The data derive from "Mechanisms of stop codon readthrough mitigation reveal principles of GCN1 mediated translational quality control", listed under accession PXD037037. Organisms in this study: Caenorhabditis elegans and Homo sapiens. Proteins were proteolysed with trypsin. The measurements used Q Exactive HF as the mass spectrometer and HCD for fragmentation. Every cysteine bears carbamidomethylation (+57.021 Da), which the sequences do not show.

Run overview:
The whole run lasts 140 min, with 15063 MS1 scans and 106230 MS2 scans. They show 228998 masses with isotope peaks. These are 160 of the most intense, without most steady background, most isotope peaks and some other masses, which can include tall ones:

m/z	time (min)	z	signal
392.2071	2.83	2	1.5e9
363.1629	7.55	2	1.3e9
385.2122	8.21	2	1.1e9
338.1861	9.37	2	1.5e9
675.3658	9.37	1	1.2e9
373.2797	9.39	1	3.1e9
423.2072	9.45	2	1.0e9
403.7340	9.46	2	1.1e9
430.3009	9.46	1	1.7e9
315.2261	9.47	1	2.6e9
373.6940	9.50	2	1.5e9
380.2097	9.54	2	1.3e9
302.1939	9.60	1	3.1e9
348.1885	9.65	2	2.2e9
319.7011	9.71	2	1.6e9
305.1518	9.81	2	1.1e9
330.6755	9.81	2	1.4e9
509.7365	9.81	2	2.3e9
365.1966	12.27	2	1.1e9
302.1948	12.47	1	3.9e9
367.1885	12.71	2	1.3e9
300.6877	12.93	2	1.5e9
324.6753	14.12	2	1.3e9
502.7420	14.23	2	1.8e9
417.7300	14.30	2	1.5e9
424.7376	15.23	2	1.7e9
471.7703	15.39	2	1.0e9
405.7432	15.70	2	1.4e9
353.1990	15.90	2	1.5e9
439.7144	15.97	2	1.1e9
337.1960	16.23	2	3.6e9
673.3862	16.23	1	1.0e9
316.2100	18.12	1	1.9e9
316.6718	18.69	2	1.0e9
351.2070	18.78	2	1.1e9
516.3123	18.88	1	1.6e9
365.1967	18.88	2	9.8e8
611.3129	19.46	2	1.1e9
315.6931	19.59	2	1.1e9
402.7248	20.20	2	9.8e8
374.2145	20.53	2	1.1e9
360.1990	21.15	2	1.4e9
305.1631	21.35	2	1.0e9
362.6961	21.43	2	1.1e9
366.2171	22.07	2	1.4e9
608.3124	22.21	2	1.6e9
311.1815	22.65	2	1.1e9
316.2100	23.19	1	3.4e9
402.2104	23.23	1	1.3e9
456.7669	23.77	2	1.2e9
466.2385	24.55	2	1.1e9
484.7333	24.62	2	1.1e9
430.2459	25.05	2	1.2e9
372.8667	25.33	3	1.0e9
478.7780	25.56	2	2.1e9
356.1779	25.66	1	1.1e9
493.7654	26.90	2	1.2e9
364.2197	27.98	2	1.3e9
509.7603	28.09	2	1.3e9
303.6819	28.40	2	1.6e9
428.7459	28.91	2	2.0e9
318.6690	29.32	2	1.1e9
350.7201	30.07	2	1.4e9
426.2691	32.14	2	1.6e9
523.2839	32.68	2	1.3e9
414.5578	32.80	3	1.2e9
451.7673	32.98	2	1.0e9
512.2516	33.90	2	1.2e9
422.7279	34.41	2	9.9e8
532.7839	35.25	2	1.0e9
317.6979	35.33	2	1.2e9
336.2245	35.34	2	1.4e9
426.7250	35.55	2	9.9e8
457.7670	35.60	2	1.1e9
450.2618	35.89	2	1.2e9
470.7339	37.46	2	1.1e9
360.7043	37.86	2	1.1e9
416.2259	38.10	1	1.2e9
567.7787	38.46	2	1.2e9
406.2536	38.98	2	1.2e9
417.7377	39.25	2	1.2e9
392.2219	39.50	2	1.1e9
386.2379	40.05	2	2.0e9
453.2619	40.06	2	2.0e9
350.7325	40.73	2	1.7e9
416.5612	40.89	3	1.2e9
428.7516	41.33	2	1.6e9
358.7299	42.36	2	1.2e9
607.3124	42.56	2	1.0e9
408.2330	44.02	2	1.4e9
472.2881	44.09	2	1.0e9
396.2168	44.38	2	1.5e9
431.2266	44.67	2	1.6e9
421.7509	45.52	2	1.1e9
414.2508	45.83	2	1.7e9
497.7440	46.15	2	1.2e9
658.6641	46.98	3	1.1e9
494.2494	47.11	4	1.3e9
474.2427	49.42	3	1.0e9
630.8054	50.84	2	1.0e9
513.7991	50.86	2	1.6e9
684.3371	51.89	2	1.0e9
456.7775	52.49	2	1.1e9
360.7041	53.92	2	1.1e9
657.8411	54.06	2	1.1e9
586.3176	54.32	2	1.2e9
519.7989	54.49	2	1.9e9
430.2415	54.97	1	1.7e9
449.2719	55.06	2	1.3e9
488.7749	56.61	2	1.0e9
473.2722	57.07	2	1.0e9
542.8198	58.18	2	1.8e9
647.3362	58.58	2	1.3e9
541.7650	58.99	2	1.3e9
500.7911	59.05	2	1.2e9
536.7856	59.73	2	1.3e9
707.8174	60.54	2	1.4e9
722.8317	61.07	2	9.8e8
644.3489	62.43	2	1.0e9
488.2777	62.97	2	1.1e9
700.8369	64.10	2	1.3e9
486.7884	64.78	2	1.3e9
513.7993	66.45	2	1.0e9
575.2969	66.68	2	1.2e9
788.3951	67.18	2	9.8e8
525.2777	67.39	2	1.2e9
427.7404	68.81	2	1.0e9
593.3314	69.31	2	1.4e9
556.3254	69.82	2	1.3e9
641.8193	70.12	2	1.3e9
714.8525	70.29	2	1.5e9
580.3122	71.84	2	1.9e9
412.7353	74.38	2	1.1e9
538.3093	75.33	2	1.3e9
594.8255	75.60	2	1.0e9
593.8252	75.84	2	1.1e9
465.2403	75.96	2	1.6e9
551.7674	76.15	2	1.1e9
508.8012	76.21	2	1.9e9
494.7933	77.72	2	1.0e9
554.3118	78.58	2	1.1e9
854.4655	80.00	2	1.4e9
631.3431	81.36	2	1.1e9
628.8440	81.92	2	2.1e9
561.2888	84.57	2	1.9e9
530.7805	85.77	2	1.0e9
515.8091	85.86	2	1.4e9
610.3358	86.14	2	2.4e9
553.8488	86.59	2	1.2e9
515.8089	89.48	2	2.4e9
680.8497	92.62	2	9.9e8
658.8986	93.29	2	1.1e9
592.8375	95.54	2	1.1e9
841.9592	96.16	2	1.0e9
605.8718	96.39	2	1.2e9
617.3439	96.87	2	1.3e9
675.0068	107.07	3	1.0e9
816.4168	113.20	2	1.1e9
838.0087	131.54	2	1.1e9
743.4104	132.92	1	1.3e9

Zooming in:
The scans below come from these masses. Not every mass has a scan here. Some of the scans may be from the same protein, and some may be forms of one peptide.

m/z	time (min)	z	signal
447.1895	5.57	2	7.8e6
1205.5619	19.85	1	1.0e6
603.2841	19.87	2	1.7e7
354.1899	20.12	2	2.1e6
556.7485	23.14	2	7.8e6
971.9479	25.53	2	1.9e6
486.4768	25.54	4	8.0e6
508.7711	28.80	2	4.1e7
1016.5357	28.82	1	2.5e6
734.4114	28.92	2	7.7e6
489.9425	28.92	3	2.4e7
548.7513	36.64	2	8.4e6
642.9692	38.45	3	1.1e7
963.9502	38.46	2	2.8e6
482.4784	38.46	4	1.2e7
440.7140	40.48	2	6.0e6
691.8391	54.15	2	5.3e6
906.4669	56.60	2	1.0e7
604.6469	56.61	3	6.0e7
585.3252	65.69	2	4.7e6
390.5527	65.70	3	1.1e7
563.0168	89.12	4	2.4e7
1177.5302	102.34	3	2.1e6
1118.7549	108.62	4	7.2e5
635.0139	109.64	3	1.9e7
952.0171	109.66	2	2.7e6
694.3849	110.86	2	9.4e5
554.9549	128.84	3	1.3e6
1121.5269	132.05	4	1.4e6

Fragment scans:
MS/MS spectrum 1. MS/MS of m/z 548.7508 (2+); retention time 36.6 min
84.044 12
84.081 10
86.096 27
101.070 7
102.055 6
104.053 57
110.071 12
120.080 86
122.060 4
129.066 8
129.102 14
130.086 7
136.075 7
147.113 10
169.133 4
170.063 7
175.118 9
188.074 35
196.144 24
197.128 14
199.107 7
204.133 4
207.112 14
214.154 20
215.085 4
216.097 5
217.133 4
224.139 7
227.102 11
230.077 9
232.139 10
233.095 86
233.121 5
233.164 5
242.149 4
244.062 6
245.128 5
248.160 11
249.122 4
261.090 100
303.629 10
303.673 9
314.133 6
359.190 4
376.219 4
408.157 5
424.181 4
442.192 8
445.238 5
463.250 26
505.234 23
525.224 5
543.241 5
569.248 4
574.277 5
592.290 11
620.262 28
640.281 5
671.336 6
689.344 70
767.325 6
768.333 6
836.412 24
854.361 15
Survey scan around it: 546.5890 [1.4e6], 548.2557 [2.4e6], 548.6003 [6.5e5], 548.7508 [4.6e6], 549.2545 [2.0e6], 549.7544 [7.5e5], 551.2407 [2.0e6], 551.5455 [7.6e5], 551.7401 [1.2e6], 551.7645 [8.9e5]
Annotated peaks:
| m/z | ion |
|---|---|
| 147.113 | y1 |
| 248.160 | y2 |
| 376.219 | y3 |
| 463.250 | y4 |
| 592.290 | y5 |
| 689.344 | y6 |
| 836.412 | y7 |
| 261.090 | b2 |
| 408.157 | b3 |
| 129.102 | y1-H2O |
| 130.086 | y1-NH3 |
| 359.190 | y3-NH3 |
| 445.238 | y4-H2O |
| 574.277 | y5-H2O |
| 671.336 | y6-H2O |
| 233.095 | a2 |
| 199.107 | internal PE-CO |
| 216.097 | internal SQ |
| 217.133 | internal FP-CO |
| 227.102 | internal PE |
| 245.128 | internal FP |
| 314.133 | internal PES |
| 442.192 | internal PESQ |
| 543.241 | internal PESQT |
| 84.044 | immonium E-H2O |
| 84.081 | immonium K-NH3 |
| 101.070 | immonium Q |
| 102.055 | immonium E |
| 104.053 | immonium M |
| 120.080 | immonium F |
Hits:
  MEFPESQTK [99%]
From: Pre-mRNA-splicing factor CWC22 homolog (CWC22, Q9HCG8, Homo sapiens)

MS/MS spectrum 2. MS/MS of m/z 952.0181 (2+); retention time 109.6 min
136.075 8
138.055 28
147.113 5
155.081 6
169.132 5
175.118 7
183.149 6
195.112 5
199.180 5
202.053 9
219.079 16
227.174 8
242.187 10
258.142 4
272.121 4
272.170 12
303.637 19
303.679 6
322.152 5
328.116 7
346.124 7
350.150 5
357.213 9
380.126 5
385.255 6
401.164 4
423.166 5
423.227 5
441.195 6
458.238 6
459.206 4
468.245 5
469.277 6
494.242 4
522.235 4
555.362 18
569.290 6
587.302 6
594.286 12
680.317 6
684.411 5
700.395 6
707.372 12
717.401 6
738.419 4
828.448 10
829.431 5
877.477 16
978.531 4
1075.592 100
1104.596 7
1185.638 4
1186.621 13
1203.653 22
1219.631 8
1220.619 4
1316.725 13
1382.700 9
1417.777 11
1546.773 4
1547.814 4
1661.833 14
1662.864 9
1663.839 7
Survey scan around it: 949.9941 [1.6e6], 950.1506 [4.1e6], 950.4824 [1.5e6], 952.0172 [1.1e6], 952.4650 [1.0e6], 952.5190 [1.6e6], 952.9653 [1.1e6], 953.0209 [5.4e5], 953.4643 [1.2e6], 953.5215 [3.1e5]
Annotated peaks:
| m/z | ion |
|---|---|
| 175.118 | y1 |
| 272.170 | y2 |
| 385.255 | y3 |
| 555.362 | y5 |
| 684.411 | y6 |
| 978.531 | y8 |
| 1075.592 | y9 |
| 1203.653 | y10 |
| 1316.725 | y11 |
| 1417.777 | y12 |
| 1661.833 | y14 |
| 242.187 | b2 |
| 357.213 | b3 |
| 587.302 | b5 |
| 700.395 | b6 |
| 828.448 | b7 |
| 1219.631 | b10 |
| 1185.638 | y10-H2O |
| 1186.621 | y10-NH3 |
| 468.245 | b4-H2O |
| 569.290 | b5-H2O |
| 199.180 | internal LL-CO |
| 227.174 | internal LL |
| 328.116 | internal DET-H2O |
| 346.124 | internal DET |
| 459.206 | internal DETL |
Hits:
  LKDETLQPFFEGLLPR [99%]
From: Pre-mRNA-splicing factor CWC22 homolog (CWC22, Q9HCG8, Homo sapiens)

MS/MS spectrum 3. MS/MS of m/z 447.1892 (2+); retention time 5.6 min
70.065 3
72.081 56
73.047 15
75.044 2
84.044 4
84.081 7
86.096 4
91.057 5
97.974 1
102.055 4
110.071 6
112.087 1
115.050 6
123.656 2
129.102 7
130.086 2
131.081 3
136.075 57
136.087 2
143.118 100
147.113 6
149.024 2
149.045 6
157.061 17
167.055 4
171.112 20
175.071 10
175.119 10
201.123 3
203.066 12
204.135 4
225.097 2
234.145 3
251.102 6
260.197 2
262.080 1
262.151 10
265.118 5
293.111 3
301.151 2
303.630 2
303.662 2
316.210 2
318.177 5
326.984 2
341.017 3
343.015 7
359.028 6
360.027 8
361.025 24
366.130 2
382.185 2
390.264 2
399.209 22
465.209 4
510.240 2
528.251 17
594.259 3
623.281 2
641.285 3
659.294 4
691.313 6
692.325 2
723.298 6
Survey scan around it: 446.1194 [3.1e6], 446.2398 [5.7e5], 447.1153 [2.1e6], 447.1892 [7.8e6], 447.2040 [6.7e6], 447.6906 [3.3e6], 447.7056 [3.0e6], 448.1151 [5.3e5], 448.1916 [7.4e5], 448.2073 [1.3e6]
Annotated peaks:
| m/z | ion |
|---|---|
| 175.119 | y1 |
| 262.151 | y2 |
| 399.209 | y3 |
| 528.251 | y4 |
| 691.313 | y5 |
| 203.066 | b2 |
| 366.130 | b3 |
| 382.185 | y3-NH3 |
| 510.240 | y4-H2O |
| 175.071 | a2 |
| 84.044 | immonium E-H2O |
| 102.055 | immonium E |
| 110.071 | immonium H |
| 112.087 | immonium R-NH3 |
| 136.075 | immonium Y |
Hits:
  SDYEHSR [98%]
From: Pre-mRNA-splicing factor CWC22 homolog (CWC22, Q9HCG8, Homo sapiens)

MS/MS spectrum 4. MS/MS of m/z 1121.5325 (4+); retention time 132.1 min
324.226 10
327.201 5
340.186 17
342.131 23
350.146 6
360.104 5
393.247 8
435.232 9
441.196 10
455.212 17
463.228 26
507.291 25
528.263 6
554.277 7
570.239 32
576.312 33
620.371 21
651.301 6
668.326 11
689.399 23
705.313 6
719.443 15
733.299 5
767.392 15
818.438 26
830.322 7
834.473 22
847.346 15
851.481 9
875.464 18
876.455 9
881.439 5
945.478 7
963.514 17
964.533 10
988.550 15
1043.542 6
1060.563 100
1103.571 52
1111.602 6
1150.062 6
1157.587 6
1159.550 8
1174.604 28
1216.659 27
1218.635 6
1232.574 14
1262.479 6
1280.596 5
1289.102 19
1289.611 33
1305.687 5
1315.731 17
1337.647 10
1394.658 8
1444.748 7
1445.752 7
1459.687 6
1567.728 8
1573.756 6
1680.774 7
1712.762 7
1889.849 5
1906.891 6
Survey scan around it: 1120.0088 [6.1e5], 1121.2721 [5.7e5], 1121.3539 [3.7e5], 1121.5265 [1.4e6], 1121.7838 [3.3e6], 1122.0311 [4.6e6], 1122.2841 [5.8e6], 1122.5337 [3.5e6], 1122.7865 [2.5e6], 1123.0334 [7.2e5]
Annotated peaks:
| m/z | ion |
|---|---|
| 393.247 | y3 |
| 507.291 | y4 |
| 620.371 | y5 |
| 719.443 | y6 |
| 834.473 | y7 |
| 963.514 | y8 |
| 1060.563 | y9 |
| 1174.604 | y10 |
| 1337.647 | y11 |
| 1567.728 | y13 |
| 1906.891 | y16 |
| 350.146 | b3 |
| 463.228 | b4 |
| 576.312 | b5 |
| 689.399 | b6 |
| 818.438 | b7 |
| 875.464 | b8 |
| 988.550 | b9 |
| 1103.571 | b10 |
| 1216.659 | b11 |
| 1315.731 | b12 |
| 1444.748 | b13 |
| 1232.574 | b21^2+ |
| 1289.102 | b22^2+ |
| 1573.756 | b27^2+ |
| 1043.542 | y9-NH3 |
| 1157.587 | y10-NH3 |
| 1889.849 | y16-NH3 |
| 1150.062 | b20-H2O^2+ |
| 1280.596 | b22-NH3^2+ |
| 435.232 | a4 |
| 324.226 | internal PII |
| 327.201 | internal VLN |
| 340.186 | internal PLE |
| 342.131 | internal PED |
| 360.104 | internal EDD |
| 441.196 | internal PEDV |
| 455.212 | internal PLED |
| 554.277 | internal PEDVL |
| 570.239 | internal PLEDD |
| 668.326 | internal PEDVLN |
| 733.299 | internal PLEDDY |
| 1289.611 | b22^2+ isotope |
| 1445.752 | b13 isotope |
Hits:
  DHPIILEGLDLVEEDDQFTHM(+15.99)LPLEDDYNPEDVLNVFK [99%]
From: Pre-mRNA-splicing factor CWC22 homolog (CWC22, Q9HCG8, Homo sapiens)

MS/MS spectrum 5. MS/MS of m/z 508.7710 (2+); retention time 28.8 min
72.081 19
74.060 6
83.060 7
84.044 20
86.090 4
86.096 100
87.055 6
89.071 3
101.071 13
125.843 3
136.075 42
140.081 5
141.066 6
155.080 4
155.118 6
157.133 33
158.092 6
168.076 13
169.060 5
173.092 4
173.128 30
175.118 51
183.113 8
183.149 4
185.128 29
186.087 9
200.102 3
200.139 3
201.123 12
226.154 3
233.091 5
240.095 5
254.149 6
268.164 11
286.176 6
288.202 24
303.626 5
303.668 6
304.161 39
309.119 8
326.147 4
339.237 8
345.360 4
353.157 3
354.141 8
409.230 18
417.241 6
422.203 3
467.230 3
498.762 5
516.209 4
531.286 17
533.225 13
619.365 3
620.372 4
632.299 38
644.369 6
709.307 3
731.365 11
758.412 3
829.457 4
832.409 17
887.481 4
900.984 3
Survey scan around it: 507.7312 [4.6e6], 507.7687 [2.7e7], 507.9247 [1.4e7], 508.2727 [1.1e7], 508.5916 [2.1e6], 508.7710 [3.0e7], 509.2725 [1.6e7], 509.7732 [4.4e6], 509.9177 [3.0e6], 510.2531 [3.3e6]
Annotated peaks:
| m/z | ion |
|---|---|
| 175.118 | y1 |
| 304.161 | y2 |
| 533.225 | y4 |
| 632.299 | y5 |
| 731.365 | y6 |
| 832.409 | y7 |
| 185.128 | b2 |
| 286.176 | b3 |
| 158.092 | y1-NH3 |
| 516.209 | y4-NH3 |
| 268.164 | b3-H2O |
| 157.133 | a2 |
| 155.080 | internal AT-H2O |
| 173.092 | internal AT |
| 173.128 | internal TV-CO |
| 183.113 | internal TV-H2O |
| 201.123 | internal TV |
| 72.081 | immonium V |
| 74.060 | immonium T |
| 84.044 | immonium E-H2O |
| 86.096 | immonium L/I |
| 87.055 | immonium N |
Hits:
  LATVVNDER [99%]
From: Pre-mRNA-splicing factor SYF1 (XAB2, Q9HCS7, Homo sapiens)

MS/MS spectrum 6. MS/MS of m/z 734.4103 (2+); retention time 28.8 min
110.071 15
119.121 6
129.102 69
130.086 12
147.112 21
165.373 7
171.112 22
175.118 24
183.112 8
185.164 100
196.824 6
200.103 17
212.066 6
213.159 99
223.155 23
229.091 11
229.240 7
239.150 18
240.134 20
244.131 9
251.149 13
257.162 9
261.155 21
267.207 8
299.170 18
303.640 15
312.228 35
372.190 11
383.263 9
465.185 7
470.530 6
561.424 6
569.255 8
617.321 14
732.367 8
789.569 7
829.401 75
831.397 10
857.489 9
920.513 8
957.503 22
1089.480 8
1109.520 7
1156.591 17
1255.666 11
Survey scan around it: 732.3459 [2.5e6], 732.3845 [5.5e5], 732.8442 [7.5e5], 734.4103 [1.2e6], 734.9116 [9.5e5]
Annotated peaks:
| m/z | ion |
|---|---|
| 147.112 | y1 |
| 261.155 | y2 |
| 617.321 | y5 |
| 829.401 | y7 |
| 957.503 | y8 |
| 1156.591 | y10 |
| 1255.666 | y11 |
| 213.159 | b2 |
| 312.228 | b3 |
| 383.263 | b4 |
| 129.102 | y1-H2O |
| 130.086 | y1-NH3 |
| 244.131 | y2-NH3 |
| 372.190 | y3-NH3 |
| 185.164 | a2 |
| 171.112 | internal VA |
| 200.103 | internal AQ |
| 257.162 | internal QK |
| 299.170 | internal VAQ |
| 569.255 | internal PDVEQ |
Hits:
  VIVAQKPDVEQNK [99%]
From: Pre-mRNA-splicing factor CWC22 homolog (CWC22, Q9HCG8, Homo sapiens)

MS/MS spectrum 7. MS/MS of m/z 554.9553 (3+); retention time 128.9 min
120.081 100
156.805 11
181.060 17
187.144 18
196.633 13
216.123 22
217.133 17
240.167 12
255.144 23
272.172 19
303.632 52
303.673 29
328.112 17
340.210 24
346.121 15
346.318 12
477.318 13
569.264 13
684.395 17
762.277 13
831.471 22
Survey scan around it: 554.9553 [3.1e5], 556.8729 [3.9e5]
Annotated peaks:
| m/z | ion |
|---|---|
| 272.172 | y2 |
| 684.395 | y6 |
| 831.471 | y7 |
| 346.121 | b3 |
| 255.144 | y2-NH3 |
| 328.112 | b3-H2O |
| 569.264 | b5-H2O |
| 120.081 | immonium F |
Hits:
  DETLQPFFEGLLPR isolated at M+1 [90%]
From: Pre-mRNA-splicing factor CWC22 homolog (CWC22, Q9HCG8, Homo sapiens)

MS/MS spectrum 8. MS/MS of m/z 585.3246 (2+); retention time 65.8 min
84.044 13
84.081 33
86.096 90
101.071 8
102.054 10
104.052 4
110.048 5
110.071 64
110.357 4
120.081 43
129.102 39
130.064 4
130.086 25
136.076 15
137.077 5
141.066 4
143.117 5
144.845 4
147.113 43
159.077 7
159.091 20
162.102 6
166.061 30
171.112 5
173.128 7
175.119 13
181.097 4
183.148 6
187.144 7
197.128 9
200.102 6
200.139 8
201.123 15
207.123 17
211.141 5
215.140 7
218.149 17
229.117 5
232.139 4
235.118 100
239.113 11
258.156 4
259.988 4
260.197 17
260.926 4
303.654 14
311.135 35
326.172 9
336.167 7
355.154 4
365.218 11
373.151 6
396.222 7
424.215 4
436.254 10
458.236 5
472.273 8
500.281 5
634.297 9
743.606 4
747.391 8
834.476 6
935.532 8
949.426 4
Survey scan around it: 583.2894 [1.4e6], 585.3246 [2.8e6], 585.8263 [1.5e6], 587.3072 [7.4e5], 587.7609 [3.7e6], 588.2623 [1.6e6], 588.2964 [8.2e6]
Annotated peaks:
| m/z | ion |
|---|---|
| 147.113 | y1 |
| 218.149 | y2 |
| 365.218 | y3 |
| 436.254 | y4 |
| 935.532 | y8 |
| 235.118 | b2 |
| 336.167 | b3 |
| 129.102 | y1-H2O |
| 130.086 | y1-NH3 |
| 200.139 | y2-H2O |
| 201.123 | y2-NH3 |
| 207.123 | a2 |
| 143.117 | internal VA-CO |
| 171.112 | internal VA |
| 187.144 | internal TL-CO |
| 197.128 | internal TL-H2O |
| 215.140 | internal TL |
| 239.113 | internal HT |
| 84.081 | immonium K-NH3 |
| 86.096 | immonium L/I |
| 110.071 | immonium H |
| 120.081 | immonium F |
| 159.091 | immonium W |
Hits:
  PHTLWVAFAK [99%]
From: Pre-mRNA-splicing factor SYF1 (XAB2, Q9HCS7, Homo sapiens)

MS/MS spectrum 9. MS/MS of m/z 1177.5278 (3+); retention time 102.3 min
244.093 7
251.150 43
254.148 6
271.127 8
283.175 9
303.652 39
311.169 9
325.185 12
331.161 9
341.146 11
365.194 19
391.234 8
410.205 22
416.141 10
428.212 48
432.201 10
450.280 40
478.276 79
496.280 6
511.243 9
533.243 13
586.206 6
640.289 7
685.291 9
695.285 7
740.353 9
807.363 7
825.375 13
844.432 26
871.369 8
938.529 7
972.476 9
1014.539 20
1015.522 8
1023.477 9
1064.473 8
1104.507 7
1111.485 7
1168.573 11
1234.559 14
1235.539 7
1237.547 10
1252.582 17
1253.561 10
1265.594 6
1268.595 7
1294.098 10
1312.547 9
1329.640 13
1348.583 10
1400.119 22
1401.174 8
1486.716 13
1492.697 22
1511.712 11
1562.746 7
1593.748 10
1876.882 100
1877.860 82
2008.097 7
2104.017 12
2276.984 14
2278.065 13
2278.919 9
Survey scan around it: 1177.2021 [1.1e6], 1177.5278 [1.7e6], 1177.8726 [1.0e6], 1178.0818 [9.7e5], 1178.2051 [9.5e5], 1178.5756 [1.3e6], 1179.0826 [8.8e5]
Annotated peaks:
| m/z | ion |
|---|---|
| 331.161 | y3 |
| 428.212 | y4 |
| 871.369 | y9 |
| 1252.582 | y14 |
| 1593.748 | y17 |
| 416.141 | b4 |
| 410.205 | y4-H2O |
| 1023.477 | y11-H2O |
| 1234.559 | y14-H2O |
| 1235.539 | y14-NH3 |
| 2104.017 | y22-NH3 |
| 586.206 | b6-H2O |
| 685.291 | b7-H2O |
Hits:
  DDQGSTVGN(+0.98)GDQHPLGLDEDLLGPGVAEGEGAPTPN isolated at M+1 [50%]
  DDQGSTVGNGDQHPLGLDEDLLGPGVAEGEGAPTPN isolated at M+2 [10%]
From: Phosphatidylserine synthase 2 (PTDSS2, Q9BVG9, Homo sapiens), if the peptide is right

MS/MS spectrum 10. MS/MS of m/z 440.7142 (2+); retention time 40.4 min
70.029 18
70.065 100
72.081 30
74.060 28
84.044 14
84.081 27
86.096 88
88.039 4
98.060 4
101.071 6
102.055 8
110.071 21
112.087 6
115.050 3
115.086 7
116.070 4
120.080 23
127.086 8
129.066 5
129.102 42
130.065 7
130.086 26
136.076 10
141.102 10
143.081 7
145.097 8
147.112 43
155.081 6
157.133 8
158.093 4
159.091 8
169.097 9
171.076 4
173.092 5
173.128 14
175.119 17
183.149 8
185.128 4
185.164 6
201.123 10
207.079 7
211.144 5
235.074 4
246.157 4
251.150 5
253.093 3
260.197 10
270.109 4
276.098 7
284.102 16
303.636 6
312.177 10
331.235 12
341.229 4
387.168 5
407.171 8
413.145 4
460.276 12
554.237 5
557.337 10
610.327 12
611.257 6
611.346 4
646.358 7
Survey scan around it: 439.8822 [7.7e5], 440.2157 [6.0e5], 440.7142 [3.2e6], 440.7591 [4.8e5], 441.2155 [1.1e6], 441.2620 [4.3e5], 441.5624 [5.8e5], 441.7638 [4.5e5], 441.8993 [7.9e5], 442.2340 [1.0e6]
Annotated peaks:
| m/z | ion |
|---|---|
| 147.112 | y1 |
| 260.197 | y2 |
| 331.235 | y3 |
| 460.276 | y4 |
| 646.358 | y5 |
| 235.074 | b2 |
| 129.102 | y1-H2O |
| 130.086 | y1-NH3 |
| 171.076 | b2-CH4SO |
| 207.079 | a2 |
| 387.168 | internal WEA |
| 84.044 | immonium E-H2O |
| 84.081 | immonium K-NH3 |
| 86.096 | immonium L/I |
| 102.055 | immonium E |
| 159.091 | immonium W |
Hits:
  M(+15.99)SWEALK [99%]
From: Pre-mRNA-splicing factor CWC22 homolog (CWC22, Q9HCG8, Homo sapiens)

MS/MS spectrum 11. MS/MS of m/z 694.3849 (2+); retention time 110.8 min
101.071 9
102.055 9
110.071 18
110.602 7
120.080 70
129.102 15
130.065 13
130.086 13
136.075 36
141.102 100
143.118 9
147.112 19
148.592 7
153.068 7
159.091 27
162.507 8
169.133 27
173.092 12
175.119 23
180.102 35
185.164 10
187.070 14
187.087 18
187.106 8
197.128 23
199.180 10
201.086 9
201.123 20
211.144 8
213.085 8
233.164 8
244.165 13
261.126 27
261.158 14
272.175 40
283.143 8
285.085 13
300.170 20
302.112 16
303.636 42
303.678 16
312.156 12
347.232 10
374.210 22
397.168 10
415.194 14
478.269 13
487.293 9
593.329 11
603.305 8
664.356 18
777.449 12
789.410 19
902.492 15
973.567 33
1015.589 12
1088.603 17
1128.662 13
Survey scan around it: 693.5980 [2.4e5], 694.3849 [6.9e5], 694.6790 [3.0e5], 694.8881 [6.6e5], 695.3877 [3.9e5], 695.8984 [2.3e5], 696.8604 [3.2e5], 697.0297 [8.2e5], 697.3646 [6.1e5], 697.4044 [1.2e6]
Annotated peaks:
| m/z | ion |
|---|---|
| 147.112 | y1 |
| 347.232 | y3 |
| 478.269 | y4 |
| 777.449 | y7 |
| 973.567 | y9 |
| 487.293 | y9^2+ |
| 1088.603 | y10 |
| 300.170 | b2 |
| 415.194 | b3 |
| 129.102 | y1-H2O |
| 130.086 | y1-NH3 |
| 272.175 | a2 |
| 312.156 | internal DPV |
| 159.091 | immonium W |
Hits:
  IWDPVLSVMTVK [99%]
From: Stomatin-like protein 1 (STOML1, Q9UBI4, Homo sapiens)

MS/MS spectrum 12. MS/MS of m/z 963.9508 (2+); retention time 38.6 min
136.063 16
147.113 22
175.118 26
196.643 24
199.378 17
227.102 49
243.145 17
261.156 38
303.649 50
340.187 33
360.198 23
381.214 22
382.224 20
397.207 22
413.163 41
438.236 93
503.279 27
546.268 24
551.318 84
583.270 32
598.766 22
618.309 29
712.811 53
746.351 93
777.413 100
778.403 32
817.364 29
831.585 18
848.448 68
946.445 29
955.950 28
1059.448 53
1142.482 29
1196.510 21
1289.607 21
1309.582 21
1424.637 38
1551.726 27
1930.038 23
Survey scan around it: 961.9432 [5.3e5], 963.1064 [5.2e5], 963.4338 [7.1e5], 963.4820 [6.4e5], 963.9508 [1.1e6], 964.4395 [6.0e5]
Annotated peaks:
| m/z | ion |
|---|---|
| 147.113 | y1 |
| 261.156 | y2 |
| 503.279 | y4 |
| 618.309 | y5 |
| 1059.448 | b9 |
| 1196.510 | b10 |
| 598.766 | b10^2+ |
| 1309.582 | b11 |
| 1424.637 | b12 |
| 712.811 | b12^2+ |
| 243.145 | y2-H2O |
Hits:
  VANDRDQEMHIDLENK [90%]
From: Pre-mRNA-splicing factor CWC22 homolog (CWC22, Q9HCG8, Homo sapiens)

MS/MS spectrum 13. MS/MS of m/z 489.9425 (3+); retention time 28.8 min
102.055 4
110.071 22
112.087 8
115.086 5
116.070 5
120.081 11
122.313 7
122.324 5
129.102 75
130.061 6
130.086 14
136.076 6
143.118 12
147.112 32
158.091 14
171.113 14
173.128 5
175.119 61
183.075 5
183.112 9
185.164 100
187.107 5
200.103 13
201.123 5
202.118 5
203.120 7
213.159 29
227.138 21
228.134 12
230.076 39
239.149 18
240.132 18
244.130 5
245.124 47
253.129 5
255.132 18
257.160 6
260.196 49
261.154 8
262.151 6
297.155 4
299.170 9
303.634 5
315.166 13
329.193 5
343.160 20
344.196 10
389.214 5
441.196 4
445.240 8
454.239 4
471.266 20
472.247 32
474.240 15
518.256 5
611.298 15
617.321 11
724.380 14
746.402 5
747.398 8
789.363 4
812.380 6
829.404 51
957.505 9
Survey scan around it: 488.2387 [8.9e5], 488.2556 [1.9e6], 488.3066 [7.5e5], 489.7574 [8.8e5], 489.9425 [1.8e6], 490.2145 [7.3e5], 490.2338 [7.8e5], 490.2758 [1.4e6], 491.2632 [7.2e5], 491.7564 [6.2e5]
The same neutral mass as scan 6, in a different charge state and at about the same time. Recurring here: scan 6's b2, y1, y2, y5, y7 and y8.
Annotated peaks:
| m/z | ion |
|---|---|
| 147.112 | y1 |
| 261.154 | y2 |
| 389.214 | y3 |
| 518.256 | y4 |
| 617.321 | y5 |
| 829.404 | y7 |
| 957.505 | y8 |
| 213.159 | b2 |
| 129.102 | y1-H2O |
| 130.086 | y1-NH3 |
| 244.130 | y2-NH3 |
| 812.380 | y7-NH3 |
| 185.164 | a2 |
| 299.170 | internal VAQ |
| 441.196 | internal PDVE |
| 102.055 | immonium E |
Hits:
  VIVAQKPDVEQNK [99%]
From: Pre-mRNA-splicing factor CWC22 homolog (CWC22, Q9HCG8, Homo sapiens)

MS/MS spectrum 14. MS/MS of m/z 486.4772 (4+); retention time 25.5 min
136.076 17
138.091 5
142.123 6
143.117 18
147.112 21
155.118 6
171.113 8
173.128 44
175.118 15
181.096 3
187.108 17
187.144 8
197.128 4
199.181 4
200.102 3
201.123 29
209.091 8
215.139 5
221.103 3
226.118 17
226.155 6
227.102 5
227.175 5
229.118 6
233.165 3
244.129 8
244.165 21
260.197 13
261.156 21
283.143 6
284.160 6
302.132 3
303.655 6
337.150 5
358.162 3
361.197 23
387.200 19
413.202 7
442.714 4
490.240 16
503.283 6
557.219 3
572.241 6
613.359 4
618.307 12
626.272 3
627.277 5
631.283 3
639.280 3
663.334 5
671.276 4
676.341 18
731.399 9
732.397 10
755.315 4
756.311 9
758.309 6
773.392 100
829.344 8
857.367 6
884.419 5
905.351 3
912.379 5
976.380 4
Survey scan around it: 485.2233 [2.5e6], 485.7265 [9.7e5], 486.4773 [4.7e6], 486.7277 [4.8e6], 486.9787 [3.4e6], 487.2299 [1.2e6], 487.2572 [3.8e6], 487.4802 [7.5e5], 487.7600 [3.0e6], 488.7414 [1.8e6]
Compared with scan 12, the neutral mass is about 15.99 Da heavier. Shared peaks include that scan's y1, y2, y4 and y5.
Annotated peaks:
| m/z | ion |
|---|---|
| 147.112 | y1 |
| 261.156 | y2 |
| 503.283 | y4 |
| 618.307 | y5 |
| 731.399 | y6 |
| 171.113 | b2 |
| 244.129 | y2-NH3 |
| 143.117 | a2 |
Hits:
  VANDRDQEM(+15.99)HIDLENK [90%]
From: Pre-mRNA-splicing factor CWC22 homolog (CWC22, Q9HCG8, Homo sapiens)

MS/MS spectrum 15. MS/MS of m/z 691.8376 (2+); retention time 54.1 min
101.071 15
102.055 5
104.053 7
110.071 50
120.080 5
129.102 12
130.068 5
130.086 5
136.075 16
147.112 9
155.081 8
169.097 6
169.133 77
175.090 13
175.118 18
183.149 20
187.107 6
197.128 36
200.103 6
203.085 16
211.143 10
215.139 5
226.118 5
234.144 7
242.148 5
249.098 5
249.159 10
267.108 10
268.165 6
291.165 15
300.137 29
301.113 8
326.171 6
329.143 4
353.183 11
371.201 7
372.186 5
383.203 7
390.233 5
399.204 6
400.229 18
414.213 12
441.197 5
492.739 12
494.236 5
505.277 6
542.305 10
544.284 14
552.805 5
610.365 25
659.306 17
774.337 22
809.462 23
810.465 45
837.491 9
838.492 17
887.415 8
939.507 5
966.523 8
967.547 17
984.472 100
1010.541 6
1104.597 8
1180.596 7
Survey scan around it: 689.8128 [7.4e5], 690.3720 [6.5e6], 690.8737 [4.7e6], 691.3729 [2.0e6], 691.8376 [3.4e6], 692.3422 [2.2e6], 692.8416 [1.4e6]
Annotated peaks:
| m/z | ion |
|---|---|
| 187.107 | y2 |
| 544.284 | y5 |
| 659.306 | y6 |
| 774.337 | y7 |
| 887.415 | y8 |
| 984.472 | y9 |
| 492.739 | y9^2+ |
| 1180.596 | y11 |
| 203.085 | b2 |
| 300.137 | b3 |
| 399.204 | b4 |
| 169.097 | y2-H2O |
| 175.090 | a2 |
| 268.165 | internal APV |
| 326.171 | internal PLD |
| 441.197 | internal PLDD |
| 104.053 | immonium M |
Hits:
  MAPVPLDDSNRPA [99%]
From: Bcl-2-associated transcription factor 1 (BCLAF1, Q9NYF8, Homo sapiens)

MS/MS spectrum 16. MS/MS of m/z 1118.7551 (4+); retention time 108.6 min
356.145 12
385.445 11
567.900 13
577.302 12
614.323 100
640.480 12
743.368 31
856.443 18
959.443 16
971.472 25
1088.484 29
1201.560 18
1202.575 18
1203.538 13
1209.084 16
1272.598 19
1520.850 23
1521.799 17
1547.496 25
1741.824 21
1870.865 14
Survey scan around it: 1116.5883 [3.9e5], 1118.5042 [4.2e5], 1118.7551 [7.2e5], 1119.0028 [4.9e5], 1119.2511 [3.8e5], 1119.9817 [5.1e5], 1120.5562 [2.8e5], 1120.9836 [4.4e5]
Annotated peaks:
| m/z | ion |
|---|---|
| 614.323 | y5 |
| 743.368 | y6 |
| 856.443 | y7 |
| 971.472 | y8 |
| 959.443 | b9 |
| 1088.484 | b10 |
| 1201.560 | b11 |
| 1272.598 | b12 |
| 1741.824 | b16 |
| 356.145 | internal PEE |
Hits:
  SDASREELAELAQQVNPEEIQLGEDEDEDEMDLEPNEVR isolated at M+1 [55%]
From: Pre-mRNA-splicing factor SYF1 (XAB2, Q9HCS7, Homo sapiens), if the peptide is right

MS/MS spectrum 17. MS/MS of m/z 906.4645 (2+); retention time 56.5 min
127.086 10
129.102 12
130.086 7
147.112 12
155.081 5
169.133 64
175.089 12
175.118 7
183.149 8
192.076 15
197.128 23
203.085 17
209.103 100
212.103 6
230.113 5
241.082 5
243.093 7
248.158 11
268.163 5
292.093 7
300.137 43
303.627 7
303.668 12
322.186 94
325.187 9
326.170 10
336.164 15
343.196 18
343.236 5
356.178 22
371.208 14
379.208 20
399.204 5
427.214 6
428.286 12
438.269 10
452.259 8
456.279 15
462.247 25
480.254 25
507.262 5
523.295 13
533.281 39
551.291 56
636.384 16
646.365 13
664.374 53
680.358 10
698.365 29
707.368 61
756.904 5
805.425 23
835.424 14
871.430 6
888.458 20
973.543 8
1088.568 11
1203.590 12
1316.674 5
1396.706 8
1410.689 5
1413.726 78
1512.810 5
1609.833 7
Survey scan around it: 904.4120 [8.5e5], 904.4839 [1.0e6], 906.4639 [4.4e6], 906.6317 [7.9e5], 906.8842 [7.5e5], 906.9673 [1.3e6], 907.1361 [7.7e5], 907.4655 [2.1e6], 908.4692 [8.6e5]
Relative to scan 15, the neutral mass is about 429.25 Da heavier. Shared peaks include that scan's b2, b3 and b4. Moved by the same mass: scan 15's y5 to 973.543 (y9 here), y6 to 1088.568 (y10 here), y7 to 1203.590 (y11 here), y8 to 1316.674 (y12 here), y9 to 1413.726 (y13 here).
Annotated peaks:
| m/z | ion |
|---|---|
| 147.112 | y1 |
| 248.158 | y2 |
| 973.543 | y9 |
| 1088.568 | y10 |
| 1203.590 | y11 |
| 1316.674 | y12 |
| 1413.726 | y13 |
| 707.368 | y13^2+ |
| 1512.810 | y14 |
| 756.904 | y14^2+ |
| 1609.833 | y15 |
| 805.425 | y15^2+ |
| 203.085 | b2 |
| 300.137 | b3 |
| 399.204 | b4 |
| 129.102 | y1-H2O |
| 130.086 | y1-NH3 |
| 343.236 | y3-H2O |
| 1396.706 | y13-NH3 |
| 698.365 | y13-H2O^2+ |
| 175.089 | a2 |
| 371.208 | a4 |
| 268.163 | internal APV |
| 326.170 | internal PLD |
Hits:
  MAPVPLDDSNRPASLTK [99%]
From: Bcl-2-associated transcription factor 1 (BCLAF1, Q9NYF8, Homo sapiens)

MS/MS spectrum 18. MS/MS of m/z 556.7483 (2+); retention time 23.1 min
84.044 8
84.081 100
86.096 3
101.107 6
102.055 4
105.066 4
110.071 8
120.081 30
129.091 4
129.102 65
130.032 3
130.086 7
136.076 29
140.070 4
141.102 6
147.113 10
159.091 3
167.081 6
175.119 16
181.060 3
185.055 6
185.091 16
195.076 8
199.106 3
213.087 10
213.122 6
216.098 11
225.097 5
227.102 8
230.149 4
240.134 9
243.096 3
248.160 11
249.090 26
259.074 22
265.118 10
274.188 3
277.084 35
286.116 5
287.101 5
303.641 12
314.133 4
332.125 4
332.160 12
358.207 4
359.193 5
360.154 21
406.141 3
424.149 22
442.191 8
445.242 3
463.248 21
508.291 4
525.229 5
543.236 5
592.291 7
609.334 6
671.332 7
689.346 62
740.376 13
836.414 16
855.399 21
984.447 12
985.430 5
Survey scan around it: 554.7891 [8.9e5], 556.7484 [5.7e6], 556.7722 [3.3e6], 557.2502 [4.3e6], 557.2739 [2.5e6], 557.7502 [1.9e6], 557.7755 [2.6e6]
Against scan 1, this peptide measures about 15.99 Da heavier. Recurring here: scan 1's y1, y2, y4, y5, y6 and y7. Shifted by that mass: that scan's b2 to 277.084, b3 to 424.149.
Annotated peaks:
| m/z | ion |
|---|---|
| 147.113 | y1 |
| 248.160 | y2 |
| 463.248 | y4 |
| 592.291 | y5 |
| 689.346 | y6 |
| 836.414 | y7 |
| 277.084 | b2 |
| 424.149 | b3 |
| 129.102 | y1-H2O |
| 130.086 | y1-NH3 |
| 230.149 | y2-H2O |
| 358.207 | y3-H2O |
| 359.193 | y3-NH3 |
| 445.242 | y4-H2O |
| 671.332 | y6-H2O |
| 213.087 | b2-CH4SO |
| 259.074 | b2-H2O |
| 360.154 | b3-CH4SO |
| 406.141 | b3-H2O |
| 249.090 | a2 |
| 314.133 | internal PES |
| 442.191 | internal PESQ |
| 543.236 | internal PESQT |
| 84.044 | immonium E-H2O |
| 84.081 | immonium K-NH3 |
| 101.107 | immonium K |
| 102.055 | immonium E |
| 120.081 | immonium F |
Hits:
  M(+15.99)EFPESQTK [99%]
From: Pre-mRNA-splicing factor CWC22 homolog (CWC22, Q9HCG8, Homo sapiens)
Likely also present: KEDMTYAVR, charge 2, m/z 556.77; its peaks: y1 175.119, y2 274.188, y5 609.334, y6 740.376, y7 855.399, y8 984.447

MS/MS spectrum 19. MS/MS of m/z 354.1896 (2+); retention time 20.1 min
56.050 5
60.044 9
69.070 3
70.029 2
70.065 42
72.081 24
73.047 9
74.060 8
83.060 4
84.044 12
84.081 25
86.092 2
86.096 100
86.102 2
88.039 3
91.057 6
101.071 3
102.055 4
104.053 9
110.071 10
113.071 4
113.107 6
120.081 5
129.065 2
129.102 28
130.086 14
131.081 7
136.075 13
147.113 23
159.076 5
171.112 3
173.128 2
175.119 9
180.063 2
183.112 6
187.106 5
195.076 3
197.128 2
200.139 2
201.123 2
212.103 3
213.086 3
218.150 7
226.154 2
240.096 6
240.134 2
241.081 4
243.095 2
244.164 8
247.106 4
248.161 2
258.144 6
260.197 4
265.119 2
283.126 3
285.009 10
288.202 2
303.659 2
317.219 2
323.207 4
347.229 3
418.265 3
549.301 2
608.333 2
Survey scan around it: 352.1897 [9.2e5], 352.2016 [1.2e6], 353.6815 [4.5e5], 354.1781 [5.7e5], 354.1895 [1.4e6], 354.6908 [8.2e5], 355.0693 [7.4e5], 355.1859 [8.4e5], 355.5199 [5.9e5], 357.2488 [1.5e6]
Annotated peaks:
| m/z | ion |
|---|---|
| 147.113 | y1 |
| 260.197 | y2 |
| 347.229 | y3 |
| 418.265 | y4 |
| 549.301 | y5 |
| 159.076 | b2 |
| 129.102 | y1-H2O |
| 130.086 | y1-NH3 |
| 201.123 | y4-NH3^2+ |
| 131.081 | a2 |
| 60.044 | immonium S |
| 84.081 | immonium K-NH3 |
| 86.096 | immonium L/I |
| 104.053 | immonium M |
Hits:
  ASMASLK [99%]
From: La-related protein 7 (LARP7, Q4G0J3, Homo sapiens)

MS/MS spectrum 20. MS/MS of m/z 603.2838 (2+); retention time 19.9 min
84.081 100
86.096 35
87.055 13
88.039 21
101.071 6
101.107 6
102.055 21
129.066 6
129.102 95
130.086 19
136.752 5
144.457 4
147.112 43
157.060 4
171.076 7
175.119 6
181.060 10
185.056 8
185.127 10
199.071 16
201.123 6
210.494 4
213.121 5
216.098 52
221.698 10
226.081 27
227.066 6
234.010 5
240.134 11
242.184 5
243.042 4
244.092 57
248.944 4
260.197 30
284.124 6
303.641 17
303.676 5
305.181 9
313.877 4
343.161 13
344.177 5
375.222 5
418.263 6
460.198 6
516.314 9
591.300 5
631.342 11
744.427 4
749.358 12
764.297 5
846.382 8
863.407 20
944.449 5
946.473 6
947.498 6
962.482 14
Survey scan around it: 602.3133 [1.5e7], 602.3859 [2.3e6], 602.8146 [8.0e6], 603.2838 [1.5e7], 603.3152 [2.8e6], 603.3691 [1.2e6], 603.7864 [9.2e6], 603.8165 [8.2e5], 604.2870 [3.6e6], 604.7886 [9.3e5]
Annotated peaks:
| m/z | ion |
|---|---|
| 147.112 | y1 |
| 260.197 | y2 |
| 375.222 | y3 |
| 591.300 | y5 |
| 749.358 | y7 |
| 863.407 | y8 |
| 962.482 | y9 |
| 244.092 | b2 |
| 343.161 | b3 |
| 129.102 | y1-H2O |
| 130.086 | y1-NH3 |
| 242.184 | y2-H2O |
| 846.382 | y8-NH3 |
| 226.081 | b2-H2O |
| 227.066 | b2-NH3 |
| 87.055 | a1 |
| 216.098 | a2 |
| 84.081 | immonium K-NH3 |
| 86.096 | immonium L/I |
| 88.039 | immonium D |
| 101.107 | immonium K |
| 102.055 | immonium E |
Hits:
  NEVNGTSEDIK [99%]
From: Luc7-like protein 3 (LUC7L3, O95232, Homo sapiens)

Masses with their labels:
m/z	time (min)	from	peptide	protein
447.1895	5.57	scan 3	SDYEHSR	CWC22
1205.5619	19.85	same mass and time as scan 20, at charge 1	NEVNGTSEDIK	LUC7L3
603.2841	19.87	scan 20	NEVNGTSEDIK	LUC7L3
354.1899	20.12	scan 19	ASMASLK	LARP7
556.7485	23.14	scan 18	M(+15.99)EFPESQTK	CWC22
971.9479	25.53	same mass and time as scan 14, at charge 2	VANDRDQEM(+15.99)HIDLENK	CWC22
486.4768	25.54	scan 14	VANDRDQEM(+15.99)HIDLENK	CWC22
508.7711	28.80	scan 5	LATVVNDER	XAB2
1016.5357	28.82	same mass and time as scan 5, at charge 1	LATVVNDER	XAB2
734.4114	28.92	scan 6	VIVAQKPDVEQNK	CWC22
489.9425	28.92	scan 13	VIVAQKPDVEQNK	CWC22
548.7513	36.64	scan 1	MEFPESQTK	CWC22
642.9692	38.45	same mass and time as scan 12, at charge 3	VANDRDQEMHIDLENK	CWC22
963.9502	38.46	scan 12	VANDRDQEMHIDLENK	CWC22
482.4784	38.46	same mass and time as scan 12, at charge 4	VANDRDQEMHIDLENK	CWC22
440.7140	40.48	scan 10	M(+15.99)SWEALK	CWC22
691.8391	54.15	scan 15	MAPVPLDDSNRPA	BCLAF1
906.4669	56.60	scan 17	MAPVPLDDSNRPASLTK	BCLAF1
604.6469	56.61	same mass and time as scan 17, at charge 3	MAPVPLDDSNRPASLTK	BCLAF1
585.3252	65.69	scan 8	PHTLWVAFAK	XAB2
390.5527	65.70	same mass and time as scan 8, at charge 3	PHTLWVAFAK	XAB2
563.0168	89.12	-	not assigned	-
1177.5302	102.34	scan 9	DDQGSTVGN(+0.98)GDQHPLGLDEDLLGPGVAEGEGAPTPN isolated at M+1 (only a guess)	PTDSS2, if the peptide is right
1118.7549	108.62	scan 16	SDASREELAELAQQVNPEEIQLGEDEDEDEMDLEPNEVR isolated at M+1 (uncertain)	XAB2, if the peptide is right
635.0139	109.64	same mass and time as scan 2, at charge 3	LKDETLQPFFEGLLPR	CWC22
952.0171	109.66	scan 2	LKDETLQPFFEGLLPR	CWC22
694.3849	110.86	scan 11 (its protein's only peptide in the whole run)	IWDPVLSVMTVK	STOML1 (rests on one peptide)
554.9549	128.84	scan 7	DETLQPFFEGLLPR isolated at M+1	CWC22
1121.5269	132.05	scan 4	DHPIILEGLDLVEEDDQFTHM(+15.99)LPLEDDYNPEDVLNVFK	CWC22

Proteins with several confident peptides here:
- Scans 1, 2, 3, 4, 6, 7, 10, 12, 13, 14 and 18: 8 peptides of Pre-mRNA-splicing factor CWC22 homolog (CWC22, Q9HCG8, Homo sapiens). These scans cover residues 51-57, 157-163, 349-386, 479-487, 603-618, 653-665 and 800-815 of its 908 residues.
- Scans 5 and 8: 2 peptides of Pre-mRNA-splicing factor SYF1 (XAB2, Q9HCS7, Homo sapiens). These scans cover residues 200-208 and 394-403 of its 855 residues. Scan 16 may belong here too.
- Scans 15 and 17: 2 peptides of Bcl-2-associated transcription factor 1 (BCLAF1, Q9NYF8, Homo sapiens). These scans cover residues 551-567 of its 920 residues.